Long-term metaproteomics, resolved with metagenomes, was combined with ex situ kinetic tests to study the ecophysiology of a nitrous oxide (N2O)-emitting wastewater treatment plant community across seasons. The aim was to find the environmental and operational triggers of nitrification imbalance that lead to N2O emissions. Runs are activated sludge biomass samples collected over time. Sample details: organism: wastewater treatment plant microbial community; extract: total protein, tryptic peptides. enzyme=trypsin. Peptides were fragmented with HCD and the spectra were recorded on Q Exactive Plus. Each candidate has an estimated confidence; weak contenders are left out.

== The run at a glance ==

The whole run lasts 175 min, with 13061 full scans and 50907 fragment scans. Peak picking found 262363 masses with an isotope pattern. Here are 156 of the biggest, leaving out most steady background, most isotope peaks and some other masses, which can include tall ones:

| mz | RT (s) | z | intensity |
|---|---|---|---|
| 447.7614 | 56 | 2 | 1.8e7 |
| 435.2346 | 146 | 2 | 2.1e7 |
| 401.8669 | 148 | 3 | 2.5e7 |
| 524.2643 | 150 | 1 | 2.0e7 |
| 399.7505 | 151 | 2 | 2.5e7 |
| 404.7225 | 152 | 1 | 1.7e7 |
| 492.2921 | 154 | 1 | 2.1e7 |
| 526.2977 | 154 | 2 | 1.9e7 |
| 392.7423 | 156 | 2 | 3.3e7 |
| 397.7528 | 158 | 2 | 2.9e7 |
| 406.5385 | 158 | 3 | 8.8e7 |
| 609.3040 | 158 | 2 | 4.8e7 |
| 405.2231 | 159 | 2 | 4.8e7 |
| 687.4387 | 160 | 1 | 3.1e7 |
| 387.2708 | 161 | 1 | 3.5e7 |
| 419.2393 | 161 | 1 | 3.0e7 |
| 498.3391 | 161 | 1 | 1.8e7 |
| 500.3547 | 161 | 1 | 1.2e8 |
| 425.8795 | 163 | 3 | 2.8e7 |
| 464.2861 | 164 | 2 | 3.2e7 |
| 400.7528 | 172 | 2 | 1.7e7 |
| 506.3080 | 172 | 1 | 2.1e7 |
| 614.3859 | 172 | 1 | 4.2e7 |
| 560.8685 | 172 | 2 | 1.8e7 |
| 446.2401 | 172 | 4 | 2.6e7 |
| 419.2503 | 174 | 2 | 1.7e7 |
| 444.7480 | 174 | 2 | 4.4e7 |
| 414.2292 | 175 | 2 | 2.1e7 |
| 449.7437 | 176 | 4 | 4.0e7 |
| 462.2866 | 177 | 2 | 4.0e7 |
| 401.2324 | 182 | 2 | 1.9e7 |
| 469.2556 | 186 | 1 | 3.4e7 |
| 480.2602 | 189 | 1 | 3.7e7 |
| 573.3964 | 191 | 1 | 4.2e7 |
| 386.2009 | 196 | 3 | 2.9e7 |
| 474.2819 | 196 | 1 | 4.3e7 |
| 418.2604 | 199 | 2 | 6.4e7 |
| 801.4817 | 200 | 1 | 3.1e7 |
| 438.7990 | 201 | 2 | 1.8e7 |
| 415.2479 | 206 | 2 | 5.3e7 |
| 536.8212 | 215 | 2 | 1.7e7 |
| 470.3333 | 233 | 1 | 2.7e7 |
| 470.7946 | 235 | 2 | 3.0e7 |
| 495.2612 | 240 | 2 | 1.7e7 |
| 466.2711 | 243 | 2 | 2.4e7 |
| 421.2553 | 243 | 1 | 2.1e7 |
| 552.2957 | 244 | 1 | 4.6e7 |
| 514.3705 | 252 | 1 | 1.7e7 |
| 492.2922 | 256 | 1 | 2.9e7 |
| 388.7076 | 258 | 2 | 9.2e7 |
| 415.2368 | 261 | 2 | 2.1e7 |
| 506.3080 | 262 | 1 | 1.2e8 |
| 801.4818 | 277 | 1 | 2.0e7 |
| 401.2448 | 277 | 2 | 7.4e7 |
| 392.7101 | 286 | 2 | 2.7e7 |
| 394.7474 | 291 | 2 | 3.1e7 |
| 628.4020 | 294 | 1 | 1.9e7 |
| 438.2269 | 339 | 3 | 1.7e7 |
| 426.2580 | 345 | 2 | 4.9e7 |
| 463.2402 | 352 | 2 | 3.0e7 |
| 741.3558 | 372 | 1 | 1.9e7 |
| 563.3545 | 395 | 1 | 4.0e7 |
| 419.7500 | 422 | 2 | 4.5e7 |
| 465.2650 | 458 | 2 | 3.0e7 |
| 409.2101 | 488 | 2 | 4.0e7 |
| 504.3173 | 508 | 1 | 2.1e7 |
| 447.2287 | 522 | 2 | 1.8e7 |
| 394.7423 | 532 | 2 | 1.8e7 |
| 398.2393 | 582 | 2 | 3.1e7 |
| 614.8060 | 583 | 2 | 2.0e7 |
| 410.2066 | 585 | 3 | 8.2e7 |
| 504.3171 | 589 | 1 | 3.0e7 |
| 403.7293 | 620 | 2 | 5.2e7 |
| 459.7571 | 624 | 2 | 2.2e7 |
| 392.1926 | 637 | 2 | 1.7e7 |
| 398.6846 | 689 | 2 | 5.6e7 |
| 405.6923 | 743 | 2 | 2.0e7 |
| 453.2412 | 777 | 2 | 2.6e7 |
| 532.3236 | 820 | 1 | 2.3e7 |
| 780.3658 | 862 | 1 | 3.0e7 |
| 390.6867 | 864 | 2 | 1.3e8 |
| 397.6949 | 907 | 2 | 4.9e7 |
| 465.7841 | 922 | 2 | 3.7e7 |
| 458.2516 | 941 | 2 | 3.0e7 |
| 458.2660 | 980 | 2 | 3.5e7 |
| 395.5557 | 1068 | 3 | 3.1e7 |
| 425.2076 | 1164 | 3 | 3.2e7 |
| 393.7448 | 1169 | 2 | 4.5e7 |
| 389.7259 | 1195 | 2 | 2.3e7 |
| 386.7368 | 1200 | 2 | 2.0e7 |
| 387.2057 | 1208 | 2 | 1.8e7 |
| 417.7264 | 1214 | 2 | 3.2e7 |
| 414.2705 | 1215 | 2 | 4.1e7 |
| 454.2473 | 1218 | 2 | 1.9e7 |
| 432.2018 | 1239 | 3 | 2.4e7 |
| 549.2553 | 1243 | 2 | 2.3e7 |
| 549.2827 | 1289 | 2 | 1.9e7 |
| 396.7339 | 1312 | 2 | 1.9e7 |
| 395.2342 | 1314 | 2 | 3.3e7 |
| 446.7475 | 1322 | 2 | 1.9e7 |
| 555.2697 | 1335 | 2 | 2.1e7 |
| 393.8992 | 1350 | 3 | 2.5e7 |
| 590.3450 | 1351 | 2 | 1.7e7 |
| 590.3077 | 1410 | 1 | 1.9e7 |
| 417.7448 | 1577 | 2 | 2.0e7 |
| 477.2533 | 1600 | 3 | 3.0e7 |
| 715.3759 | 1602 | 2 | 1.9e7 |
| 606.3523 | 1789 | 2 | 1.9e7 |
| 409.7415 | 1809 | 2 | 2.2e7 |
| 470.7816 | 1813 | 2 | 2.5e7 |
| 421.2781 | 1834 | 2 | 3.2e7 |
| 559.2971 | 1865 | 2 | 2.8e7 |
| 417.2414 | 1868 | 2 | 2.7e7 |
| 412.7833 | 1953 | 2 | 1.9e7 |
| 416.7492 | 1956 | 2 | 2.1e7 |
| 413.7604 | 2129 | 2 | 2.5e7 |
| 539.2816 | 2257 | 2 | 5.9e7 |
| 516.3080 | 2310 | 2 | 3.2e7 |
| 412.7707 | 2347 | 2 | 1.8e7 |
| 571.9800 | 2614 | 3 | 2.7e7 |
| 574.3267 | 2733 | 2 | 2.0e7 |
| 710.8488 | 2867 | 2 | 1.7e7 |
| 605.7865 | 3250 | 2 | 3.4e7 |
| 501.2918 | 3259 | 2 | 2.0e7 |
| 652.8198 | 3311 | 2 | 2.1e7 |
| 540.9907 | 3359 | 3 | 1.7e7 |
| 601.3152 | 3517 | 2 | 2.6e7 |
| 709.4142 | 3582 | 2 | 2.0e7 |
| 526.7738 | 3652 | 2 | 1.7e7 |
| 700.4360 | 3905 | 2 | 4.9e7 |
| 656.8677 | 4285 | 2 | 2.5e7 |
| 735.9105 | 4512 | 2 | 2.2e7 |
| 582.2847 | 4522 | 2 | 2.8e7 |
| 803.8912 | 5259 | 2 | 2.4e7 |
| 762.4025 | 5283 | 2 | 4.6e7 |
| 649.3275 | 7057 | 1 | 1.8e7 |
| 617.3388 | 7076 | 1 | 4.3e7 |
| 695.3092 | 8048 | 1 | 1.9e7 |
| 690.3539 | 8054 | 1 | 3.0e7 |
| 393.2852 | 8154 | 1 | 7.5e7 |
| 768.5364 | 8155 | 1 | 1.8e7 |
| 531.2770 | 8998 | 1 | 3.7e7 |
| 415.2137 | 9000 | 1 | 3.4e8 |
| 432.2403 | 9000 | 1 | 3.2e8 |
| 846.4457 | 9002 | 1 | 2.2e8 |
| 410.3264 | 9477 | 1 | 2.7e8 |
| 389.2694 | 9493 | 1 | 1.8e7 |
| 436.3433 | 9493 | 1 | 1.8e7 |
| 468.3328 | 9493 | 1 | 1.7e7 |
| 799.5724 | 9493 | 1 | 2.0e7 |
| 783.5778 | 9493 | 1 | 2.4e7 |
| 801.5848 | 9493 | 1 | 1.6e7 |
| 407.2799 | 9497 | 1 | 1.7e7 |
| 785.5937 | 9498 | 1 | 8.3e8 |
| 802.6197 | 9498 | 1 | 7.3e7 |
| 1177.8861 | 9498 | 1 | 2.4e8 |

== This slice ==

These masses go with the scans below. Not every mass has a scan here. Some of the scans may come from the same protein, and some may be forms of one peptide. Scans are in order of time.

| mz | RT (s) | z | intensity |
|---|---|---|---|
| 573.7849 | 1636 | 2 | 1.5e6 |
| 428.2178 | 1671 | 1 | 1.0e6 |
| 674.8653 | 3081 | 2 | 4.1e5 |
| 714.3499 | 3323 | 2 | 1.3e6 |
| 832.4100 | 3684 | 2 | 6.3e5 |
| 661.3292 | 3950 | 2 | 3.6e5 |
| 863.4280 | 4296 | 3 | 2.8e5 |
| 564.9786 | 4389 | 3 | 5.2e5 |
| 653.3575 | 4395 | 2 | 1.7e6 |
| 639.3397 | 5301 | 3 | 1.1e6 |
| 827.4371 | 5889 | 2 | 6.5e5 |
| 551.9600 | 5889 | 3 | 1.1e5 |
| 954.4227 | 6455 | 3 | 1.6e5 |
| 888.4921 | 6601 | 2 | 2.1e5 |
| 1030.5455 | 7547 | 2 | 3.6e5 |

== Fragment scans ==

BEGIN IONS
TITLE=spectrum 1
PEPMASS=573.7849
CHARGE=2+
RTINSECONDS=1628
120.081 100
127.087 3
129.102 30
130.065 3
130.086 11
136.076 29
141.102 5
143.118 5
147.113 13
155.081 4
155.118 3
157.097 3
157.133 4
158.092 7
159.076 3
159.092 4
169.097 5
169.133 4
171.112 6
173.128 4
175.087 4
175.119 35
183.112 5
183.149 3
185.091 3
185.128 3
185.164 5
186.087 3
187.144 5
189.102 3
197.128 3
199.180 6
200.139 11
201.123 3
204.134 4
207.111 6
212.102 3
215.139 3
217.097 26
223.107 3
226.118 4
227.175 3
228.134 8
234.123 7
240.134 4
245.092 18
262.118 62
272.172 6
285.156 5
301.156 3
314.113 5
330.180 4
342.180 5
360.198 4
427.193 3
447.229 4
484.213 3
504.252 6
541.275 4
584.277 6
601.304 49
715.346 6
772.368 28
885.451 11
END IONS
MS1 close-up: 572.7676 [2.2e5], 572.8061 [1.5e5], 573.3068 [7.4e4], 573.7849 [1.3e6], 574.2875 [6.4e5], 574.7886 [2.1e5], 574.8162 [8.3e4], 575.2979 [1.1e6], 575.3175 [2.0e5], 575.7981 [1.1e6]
Candidate: FNIGNPGSGQR
Estimated confidence: 0.99
Matched peaks: 120.08 (immonium F), 127.09 (int(PG-28)), 143.12 (int(IG-28)), 155.08 (int(PG)), 158.09 (y1-17), 171.11 (int(IG)), 175.12 (y1), 186.09 (int(GQ)), 200.14 (int(NI-28)), 212.10 (int(NP)), 228.13 (int(NI)), 234.12 (a2), 245.09 (b2-17), 262.12 (b2), 285.16 (int(NIG)), 301.16 (y6^2), 360.20 (y3), 427.19 (int(PGSGQ)), 447.23 (y4), 504.25 (y5), 584.28 (y6-17), 601.30 (y6), 715.35 (y7), 772.37 (y8), 885.45 (y9)

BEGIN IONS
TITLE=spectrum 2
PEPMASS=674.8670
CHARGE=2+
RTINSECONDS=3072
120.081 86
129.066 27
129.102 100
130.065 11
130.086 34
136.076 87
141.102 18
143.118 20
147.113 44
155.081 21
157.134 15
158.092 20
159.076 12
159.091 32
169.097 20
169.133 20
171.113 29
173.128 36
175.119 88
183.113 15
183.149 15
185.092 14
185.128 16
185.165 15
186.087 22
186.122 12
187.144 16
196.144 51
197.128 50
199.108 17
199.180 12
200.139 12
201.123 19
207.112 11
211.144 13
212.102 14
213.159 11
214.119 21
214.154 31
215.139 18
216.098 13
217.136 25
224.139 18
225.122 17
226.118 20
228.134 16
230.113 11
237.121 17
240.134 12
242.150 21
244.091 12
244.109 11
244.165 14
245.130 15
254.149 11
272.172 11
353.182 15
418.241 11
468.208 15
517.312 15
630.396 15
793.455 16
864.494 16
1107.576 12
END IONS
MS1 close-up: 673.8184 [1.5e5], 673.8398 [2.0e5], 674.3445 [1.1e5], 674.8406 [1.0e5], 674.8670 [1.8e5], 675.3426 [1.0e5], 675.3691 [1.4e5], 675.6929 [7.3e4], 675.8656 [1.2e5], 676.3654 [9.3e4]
Candidate: QIQDAYIVAATR
Estimated confidence: 0.99
Matched peaks: 136.08 (immonium Y), 158.09 (y1-17), 175.12 (y1), 214.15 (a2), 224.14 (b2-18), 225.12 (b2-17), 242.15 (b2), 353.18 (b3-17), 418.24 (y4), 468.21 (b4-17), 517.31 (y5), 630.40 (y6), 793.46 (y7), 864.49 (y8), 1107.58 (y10)

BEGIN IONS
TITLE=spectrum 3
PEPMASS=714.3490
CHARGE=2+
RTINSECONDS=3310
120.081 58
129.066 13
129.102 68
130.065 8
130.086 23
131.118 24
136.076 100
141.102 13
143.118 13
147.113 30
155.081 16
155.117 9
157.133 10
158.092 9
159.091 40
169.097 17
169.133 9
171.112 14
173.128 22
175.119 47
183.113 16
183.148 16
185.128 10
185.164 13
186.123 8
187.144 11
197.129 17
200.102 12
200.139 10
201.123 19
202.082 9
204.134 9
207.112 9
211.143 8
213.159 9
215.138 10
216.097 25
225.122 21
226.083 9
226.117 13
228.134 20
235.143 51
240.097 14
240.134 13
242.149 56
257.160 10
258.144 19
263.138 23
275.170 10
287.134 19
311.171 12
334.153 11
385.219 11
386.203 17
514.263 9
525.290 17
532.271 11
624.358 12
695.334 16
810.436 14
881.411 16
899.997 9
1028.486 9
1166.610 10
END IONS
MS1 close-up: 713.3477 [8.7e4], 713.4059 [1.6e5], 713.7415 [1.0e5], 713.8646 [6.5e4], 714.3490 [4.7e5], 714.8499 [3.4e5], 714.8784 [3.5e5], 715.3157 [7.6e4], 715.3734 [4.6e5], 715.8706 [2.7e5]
Candidate: LSQAFWYEQQK
Estimated confidence: 0.99
Matched peaks: 120.08 (immonium F), 129.10 (y1-18), 130.09 (y1-17), 136.08 (immonium Y), 147.11 (y1), 159.09 (immonium W), 173.13 (a2), 183.11 (b2-18), 201.12 (b2), 257.16 (y2-18), 258.14 (y2-17), 275.17 (y2), 287.13 (int(SQA)), 311.17 (b3-18), 385.22 (y3-18), 386.20 (y3-17), 514.26 (y4-18), 532.27 (y4), 695.33 (y5), 881.41 (y6), 1028.49 (y7)

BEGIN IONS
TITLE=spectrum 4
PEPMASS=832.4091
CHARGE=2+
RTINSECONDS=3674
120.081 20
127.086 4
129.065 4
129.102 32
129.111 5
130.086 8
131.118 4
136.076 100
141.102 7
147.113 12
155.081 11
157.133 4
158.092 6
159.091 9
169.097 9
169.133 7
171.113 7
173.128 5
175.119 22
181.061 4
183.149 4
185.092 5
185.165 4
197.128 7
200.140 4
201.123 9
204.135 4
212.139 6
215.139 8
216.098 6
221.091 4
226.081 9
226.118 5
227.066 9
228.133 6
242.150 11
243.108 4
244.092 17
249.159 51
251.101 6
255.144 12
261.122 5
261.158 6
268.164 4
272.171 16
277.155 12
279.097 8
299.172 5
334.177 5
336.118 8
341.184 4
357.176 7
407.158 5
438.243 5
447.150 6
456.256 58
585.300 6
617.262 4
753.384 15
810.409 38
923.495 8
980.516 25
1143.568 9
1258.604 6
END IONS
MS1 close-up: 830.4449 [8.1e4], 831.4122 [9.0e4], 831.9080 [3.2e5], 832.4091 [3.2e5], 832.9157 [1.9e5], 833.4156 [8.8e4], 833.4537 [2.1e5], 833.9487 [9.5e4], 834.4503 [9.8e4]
Candidate: YLQDYGLGPAEPSPR selected as M+1
Estimated confidence: 0.98
Matched peaks: 127.09 (int(GP-28)), 136.08 (immonium Y), 141.10 (int(PA-28)), 155.08 (int(GP)), 158.09 (y1-17), 169.10 (int(PA)), 171.11 (int(GL)), 175.12 (y1), 185.09 (int(PS)), 216.10 (int(QD-28)), 221.09 (int(YG)), 226.12 (int(GPA)), 228.13 (int(GLG)), 242.15 (int(LQ)), 244.09 (int(QD)), 249.16 (a2), 251.10 (int(DY-28)), 255.14 (y2-17), 268.16 (int(LGP)), 272.17 (y2), 277.16 (b2), 279.10 (int(DY)), 334.18 (int(YGL)), 336.12 (int(DYG)), 357.18 (int(LQD)), 407.16 (int(QDY)), 438.24 (y4-18), 456.26 (y4), 585.30 (y5), 753.38 (y7), 810.41 (y8), 923.50 (y9), 980.52 (y10), 1143.57 (y11), 1258.60 (y12)

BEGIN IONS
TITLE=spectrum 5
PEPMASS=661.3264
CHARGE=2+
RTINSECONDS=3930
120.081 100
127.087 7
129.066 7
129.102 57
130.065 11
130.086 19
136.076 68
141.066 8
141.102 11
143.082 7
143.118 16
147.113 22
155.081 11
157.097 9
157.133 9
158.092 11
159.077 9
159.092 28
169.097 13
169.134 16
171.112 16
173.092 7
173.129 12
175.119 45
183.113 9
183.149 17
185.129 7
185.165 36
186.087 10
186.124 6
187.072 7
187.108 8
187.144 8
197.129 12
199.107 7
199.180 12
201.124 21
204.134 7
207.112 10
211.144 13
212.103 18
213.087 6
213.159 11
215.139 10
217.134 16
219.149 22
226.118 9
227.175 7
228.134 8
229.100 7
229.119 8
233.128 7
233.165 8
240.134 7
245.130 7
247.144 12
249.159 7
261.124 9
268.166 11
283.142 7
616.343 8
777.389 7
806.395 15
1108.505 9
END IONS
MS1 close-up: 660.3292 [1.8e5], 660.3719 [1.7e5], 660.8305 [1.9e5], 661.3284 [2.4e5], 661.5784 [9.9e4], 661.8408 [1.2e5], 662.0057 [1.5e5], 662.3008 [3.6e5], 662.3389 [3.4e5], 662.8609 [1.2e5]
Candidate: VIGGGMPMAAFGGR selected as M+1
Estimated confidence: 0.20
Other candidates: LDGDKIATGMDGK selected as M+1 (0.15)
Matched peaks for the leading candidate: 120.08 (immonium F), 158.09 (y1-17), 175.12 (y1), 185.17 (a2), 213.16 (b2), 228.13 (int(IGG)), 806.40 (y8), 1108.51 (y12)

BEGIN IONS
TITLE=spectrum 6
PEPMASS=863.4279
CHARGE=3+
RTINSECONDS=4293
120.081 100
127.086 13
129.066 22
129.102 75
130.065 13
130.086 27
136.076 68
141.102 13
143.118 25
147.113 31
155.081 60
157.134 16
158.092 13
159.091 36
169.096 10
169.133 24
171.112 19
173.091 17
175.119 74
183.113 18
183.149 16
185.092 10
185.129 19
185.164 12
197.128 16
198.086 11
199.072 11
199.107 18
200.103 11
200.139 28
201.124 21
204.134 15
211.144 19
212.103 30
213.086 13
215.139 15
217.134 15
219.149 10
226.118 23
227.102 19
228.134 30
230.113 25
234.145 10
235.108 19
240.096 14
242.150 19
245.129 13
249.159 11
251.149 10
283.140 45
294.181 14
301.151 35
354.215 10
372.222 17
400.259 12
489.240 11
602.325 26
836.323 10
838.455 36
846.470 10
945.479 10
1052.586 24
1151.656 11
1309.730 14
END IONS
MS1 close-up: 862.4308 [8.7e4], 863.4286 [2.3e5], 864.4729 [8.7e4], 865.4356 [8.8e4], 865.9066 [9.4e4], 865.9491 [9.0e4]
Candidate: ATQVFSTADDNQSAVTIHVLQGER selected as M+1
Estimated confidence: 0.75
Other candidates: ATQVFSTADDN(deam)QSAVTIHVLQGER (0.10)
Matched peaks for the leading candidate: 120.08 (immonium F), 155.08 (b2-18), 158.09 (y1-17), 173.09 (b2), 175.12 (y1), 245.13 (y4^2), 283.14 (b3-18), 301.15 (b3), 489.24 (y4), 602.33 (y5), 838.46 (y7), 1052.59 (y9), 1151.66 (y10), 1309.73 (y12)

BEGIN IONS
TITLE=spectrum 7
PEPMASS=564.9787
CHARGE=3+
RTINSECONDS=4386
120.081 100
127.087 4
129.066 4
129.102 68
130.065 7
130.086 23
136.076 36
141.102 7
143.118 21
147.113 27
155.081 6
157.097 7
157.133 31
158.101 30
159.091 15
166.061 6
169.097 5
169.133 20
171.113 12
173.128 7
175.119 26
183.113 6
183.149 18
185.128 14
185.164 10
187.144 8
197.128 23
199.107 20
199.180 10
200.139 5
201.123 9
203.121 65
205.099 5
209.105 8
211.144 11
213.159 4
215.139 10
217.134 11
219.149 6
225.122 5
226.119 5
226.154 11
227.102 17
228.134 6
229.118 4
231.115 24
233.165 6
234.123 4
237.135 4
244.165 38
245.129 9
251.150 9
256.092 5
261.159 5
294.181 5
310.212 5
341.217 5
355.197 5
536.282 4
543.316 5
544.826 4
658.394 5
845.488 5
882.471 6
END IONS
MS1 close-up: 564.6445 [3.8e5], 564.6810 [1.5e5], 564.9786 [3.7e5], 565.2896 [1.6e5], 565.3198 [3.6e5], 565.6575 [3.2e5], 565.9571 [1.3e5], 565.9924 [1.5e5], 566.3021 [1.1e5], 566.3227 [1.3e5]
Candidate: MVFPEPVIHVAVEPK selected as M+1
Estimated confidence: 0.85
Matched peaks: 120.08 (immonium F), 129.10 (y1-18), 130.09 (y1-17), 147.11 (y1), 203.12 (a2), 226.15 (y2-18), 231.12 (b2), 244.17 (y2), 310.21 (int(PVI)), 355.20 (y3-18), 543.32 (y5), 544.83 (y10^2)

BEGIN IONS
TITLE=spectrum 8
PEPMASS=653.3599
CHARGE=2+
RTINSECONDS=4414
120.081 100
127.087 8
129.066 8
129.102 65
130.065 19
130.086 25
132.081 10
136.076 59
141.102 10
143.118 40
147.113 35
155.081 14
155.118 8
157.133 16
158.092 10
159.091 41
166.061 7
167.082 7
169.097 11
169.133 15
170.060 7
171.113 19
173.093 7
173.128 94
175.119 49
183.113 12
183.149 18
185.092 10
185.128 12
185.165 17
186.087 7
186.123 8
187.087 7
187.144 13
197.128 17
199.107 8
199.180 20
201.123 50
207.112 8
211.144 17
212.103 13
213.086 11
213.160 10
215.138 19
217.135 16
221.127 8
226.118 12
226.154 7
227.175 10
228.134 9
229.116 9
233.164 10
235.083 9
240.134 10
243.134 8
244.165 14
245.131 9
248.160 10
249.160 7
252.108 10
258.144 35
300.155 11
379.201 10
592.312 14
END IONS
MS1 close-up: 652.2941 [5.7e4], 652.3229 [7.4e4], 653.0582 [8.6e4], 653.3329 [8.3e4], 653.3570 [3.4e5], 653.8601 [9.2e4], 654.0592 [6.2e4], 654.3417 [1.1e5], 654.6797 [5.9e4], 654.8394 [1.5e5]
Candidate: SLGIETLGGVMTK
Estimated confidence: 0.99
Matched peaks: 129.10 (y1-18), 130.09 (y1-17), 147.11 (y1), 173.13 (a2), 183.11 (b2-18), 201.12 (b2), 228.13 (int(LGG)), 240.13 (b3-18), 248.16 (y2), 258.14 (b3), 300.16 (int(GIE)), 379.20 (y3), 592.31 (y6)

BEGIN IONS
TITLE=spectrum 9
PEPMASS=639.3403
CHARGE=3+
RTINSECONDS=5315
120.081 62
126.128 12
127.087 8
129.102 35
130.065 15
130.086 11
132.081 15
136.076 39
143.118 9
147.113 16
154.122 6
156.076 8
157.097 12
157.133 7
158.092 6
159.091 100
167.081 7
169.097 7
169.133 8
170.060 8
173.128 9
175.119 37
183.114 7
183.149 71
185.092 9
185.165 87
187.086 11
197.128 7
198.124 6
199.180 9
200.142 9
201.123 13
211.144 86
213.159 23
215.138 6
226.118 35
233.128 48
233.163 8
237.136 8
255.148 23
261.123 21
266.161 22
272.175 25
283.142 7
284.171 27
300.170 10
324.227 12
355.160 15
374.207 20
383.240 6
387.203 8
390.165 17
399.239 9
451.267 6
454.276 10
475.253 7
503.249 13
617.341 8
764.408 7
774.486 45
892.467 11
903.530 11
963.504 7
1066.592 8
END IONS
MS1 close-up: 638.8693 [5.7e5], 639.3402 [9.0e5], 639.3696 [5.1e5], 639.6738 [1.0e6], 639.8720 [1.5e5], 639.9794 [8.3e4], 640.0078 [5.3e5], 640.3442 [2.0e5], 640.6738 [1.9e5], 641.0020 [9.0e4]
Candidate: LVWLSPQEAGAFYAVHK
Estimated confidence: 0.99
Matched peaks: 120.08 (immonium F), 129.10 (y1-18), 130.09 (y1-17), 136.08 (immonium Y), 147.11 (y1), 159.09 (immonium W), 185.17 (a2), 213.16 (b2), 266.16 (y2-18), 284.17 (y2), 355.16 (int(PQE)), 383.24 (y3), 387.20 (int(WLS)), 399.24 (b3), 454.28 (y4), 617.34 (y5), 764.41 (y6), 892.47 (y8), 963.50 (y9)

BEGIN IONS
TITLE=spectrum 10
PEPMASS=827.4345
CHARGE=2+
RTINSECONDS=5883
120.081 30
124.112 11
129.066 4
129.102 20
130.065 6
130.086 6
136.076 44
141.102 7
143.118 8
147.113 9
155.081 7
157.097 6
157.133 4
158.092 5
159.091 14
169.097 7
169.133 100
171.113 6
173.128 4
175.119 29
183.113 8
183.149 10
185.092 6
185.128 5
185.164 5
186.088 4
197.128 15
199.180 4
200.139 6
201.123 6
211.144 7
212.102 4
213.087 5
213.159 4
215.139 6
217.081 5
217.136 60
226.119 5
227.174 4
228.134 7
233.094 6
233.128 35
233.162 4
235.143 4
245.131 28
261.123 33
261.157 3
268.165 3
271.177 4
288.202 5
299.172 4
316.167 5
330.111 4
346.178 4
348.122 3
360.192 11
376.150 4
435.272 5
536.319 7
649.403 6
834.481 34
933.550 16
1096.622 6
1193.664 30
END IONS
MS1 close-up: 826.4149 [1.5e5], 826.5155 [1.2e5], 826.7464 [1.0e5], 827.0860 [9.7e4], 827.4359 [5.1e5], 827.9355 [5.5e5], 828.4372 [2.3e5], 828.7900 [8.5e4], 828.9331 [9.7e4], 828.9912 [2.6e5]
Candidate: LMTDPYVGQLTFIR
Estimated confidence: 0.99
Matched peaks: 120.08 (immonium F), 129.10 (int(VG-28)), 136.08 (immonium Y), 157.10 (int(VG)), 158.09 (y1-17), 175.12 (y1), 185.09 (int(DP-28)), 186.09 (int(GQ)), 197.13 (int(LT-18)), 213.09 (int(DP)), 215.14 (int(LT)), 217.08 (int(TD)), 217.14 (a2), 233.09 (int(MT)), 233.13 (int(PY-28)), 245.13 (b2), 261.12 (int(PY)), 261.16 (int(FI)), 271.18 (y2-17), 288.20 (y2), 299.17 (int(GQL)), 330.11 (int(MTD-18)), 346.18 (b3), 348.12 (int(MTD)), 360.19 (int(PYV)), 376.15 (int(DPY)), 435.27 (y3), 536.32 (y4), 649.40 (y5), 834.48 (y7), 933.55 (y8), 1096.62 (y9), 1193.66 (y10)

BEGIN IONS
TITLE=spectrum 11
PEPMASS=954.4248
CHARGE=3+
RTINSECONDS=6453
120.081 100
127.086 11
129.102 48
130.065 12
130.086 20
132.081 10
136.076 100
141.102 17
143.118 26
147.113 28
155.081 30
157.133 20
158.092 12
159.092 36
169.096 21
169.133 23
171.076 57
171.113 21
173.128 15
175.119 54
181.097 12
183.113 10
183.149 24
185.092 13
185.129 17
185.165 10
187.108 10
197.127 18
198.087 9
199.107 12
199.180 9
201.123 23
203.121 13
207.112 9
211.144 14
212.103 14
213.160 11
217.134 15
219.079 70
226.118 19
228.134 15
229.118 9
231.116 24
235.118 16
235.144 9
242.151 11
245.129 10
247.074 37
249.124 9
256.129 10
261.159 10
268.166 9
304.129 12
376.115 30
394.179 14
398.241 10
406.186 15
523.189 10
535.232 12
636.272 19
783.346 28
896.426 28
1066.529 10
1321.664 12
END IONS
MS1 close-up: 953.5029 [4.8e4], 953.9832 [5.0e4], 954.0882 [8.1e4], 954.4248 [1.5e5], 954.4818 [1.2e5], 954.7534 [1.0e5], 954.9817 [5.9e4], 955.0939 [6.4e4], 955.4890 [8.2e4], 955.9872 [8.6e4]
Candidate: DMEFVQYHPTC(cam)MPGTGLLFTEAC(cam)R selected as M+1
Estimated confidence: 0.90
Matched peaks: 120.08 (immonium F), 136.08 (immonium Y), 158.09 (y1-17), 175.12 (y1), 219.08 (a2), 247.07 (b2), 256.13 (int(PGT)), 376.12 (b3), 406.19 (y3), 523.19 (b4), 535.23 (y4), 636.27 (y5), 783.35 (y6), 896.43 (y7), 1066.53 (y9), 1321.66 (y12)

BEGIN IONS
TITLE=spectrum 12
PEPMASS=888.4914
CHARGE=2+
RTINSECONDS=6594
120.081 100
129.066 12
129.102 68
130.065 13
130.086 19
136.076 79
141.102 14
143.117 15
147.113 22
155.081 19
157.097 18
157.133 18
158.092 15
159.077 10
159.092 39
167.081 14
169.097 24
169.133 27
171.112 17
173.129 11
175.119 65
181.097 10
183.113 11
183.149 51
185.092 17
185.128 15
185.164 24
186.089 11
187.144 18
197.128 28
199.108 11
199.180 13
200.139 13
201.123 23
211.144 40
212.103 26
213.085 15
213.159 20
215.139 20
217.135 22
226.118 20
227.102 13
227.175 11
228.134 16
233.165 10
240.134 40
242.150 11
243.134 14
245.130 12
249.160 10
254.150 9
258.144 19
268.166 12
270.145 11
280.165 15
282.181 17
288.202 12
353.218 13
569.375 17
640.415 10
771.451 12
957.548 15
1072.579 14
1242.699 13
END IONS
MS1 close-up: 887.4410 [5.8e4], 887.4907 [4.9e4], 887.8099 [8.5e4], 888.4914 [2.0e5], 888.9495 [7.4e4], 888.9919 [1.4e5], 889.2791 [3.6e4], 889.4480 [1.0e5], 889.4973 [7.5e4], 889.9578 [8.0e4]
Candidate: GVTLYGIDSVMAPLAIR
Estimated confidence: 0.99
Matched peaks: 129.10 (a2), 136.08 (immonium Y), 157.10 (b2), 158.09 (y1-17), 175.12 (y1), 240.13 (b3-18), 258.14 (b3), 282.18 (int(APL)), 288.20 (y2), 353.22 (b4-18), 569.38 (y5), 640.42 (y6), 771.45 (y7), 957.55 (y9), 1072.58 (y10)

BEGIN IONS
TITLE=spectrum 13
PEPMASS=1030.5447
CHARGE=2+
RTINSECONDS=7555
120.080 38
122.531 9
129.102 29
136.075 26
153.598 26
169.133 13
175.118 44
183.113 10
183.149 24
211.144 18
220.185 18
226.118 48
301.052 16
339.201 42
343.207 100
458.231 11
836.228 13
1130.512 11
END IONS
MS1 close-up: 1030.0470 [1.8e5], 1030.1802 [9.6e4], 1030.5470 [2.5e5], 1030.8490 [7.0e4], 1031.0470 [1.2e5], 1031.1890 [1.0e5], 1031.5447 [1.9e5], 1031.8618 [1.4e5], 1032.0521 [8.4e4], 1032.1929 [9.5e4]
Candidate: LPQIYELAEQFLGVDPAR selected as M+1
Estimated confidence: 0.60
Matched peaks: 120.08 (immonium F), 136.08 (immonium Y), 175.12 (y1), 183.15 (a2), 211.14 (b2), 226.12 (int(PQ)), 339.20 (b3), 343.21 (y3), 458.23 (y4)

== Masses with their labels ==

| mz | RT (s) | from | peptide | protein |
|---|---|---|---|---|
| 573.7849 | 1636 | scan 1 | FNIGNPGSGQR | TAXI family TRAP transporter solute-binding subunit (A0ABX1TWU1) |
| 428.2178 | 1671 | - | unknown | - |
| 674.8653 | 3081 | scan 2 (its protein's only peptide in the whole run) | QIQDAYIVAATR | fadA (rests on one peptide) |
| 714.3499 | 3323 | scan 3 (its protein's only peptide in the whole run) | LSQAFWYEQQK | Fumarate reductase flavoprotein subunit (A0A5S4EIZ8) (rests on one peptide) |
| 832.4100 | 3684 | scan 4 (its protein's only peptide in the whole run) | YLQDYGLGPAEPSPR selected as M+1 | Fumarate reductase flavoprotein subunit (A0A5S4EIZ8) (rests on one peptide) |
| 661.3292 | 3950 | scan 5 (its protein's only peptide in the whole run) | VIGGGMPMAAFGGR selected as M+1 (only a guess) | hemL, if the peptide is right (rests on one peptide) |
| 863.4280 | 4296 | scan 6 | ATQVFSTADDNQSAVTIHVLQGER selected as M+1 (uncertain) | Heat shock protein 70 (A0A080M5A7) |
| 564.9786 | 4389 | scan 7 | MVFPEPVIHVAVEPK selected as M+1 | fusA |
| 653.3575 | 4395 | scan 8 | SLGIETLGGVMTK | Heat shock protein 70 (A0A080M5A7) |
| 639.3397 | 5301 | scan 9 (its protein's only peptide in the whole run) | LVWLSPQEAGAFYAVHK | ndk (rests on one peptide) |
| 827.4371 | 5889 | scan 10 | LMTDPYVGQLTFIR | fusA |
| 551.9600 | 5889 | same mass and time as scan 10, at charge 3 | LMTDPYVGQLTFIR | fusA |
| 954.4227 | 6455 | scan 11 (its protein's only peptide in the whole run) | DMEFVQYHPTC(cam)MPGTGLLFTEAC(cam)R selected as M+1 | Fumarate reductase flavoprotein subunit (A0A5S4EIZ8) (rests on one peptide) |
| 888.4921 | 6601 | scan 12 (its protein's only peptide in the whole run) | GVTLYGIDSVMAPLAIR | Alcohol dehydrogenase (A0A6A7RPW2) (rests on one peptide) |
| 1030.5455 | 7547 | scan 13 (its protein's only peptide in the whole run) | LPQIYELAEQFLGVDPAR selected as M+1 (uncertain) | Fumarate reductase flavoprotein subunit (A0A5S4EIZ8), if the peptide is right (rests on one peptide) |

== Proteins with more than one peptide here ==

- Scans 3, 4 and 11: 3 peptides of Fumarate reductase flavoprotein subunit (ACCUM_1531, A0A5S4EIZ8, Candidatus Accumulibacter). These scans cover residues 226-249, 263-277 and 289-299 of its 595 residues. Scan 13 may belong here too.
- Scans 6 and 8: 2 peptides of Heat shock protein 70 (dnaK_3, A0A080M5A7, Candidatus Accumulibacter). These scans cover residues 181-193 and 205-228 of its 425 residues.
- Scans 7 and 10: 2 peptides of Elongation factor G (fusA, A0A5S4EJ69, Candidatus Accumulibacter). These scans cover residues 327-340 and 412-426 of its 702 residues.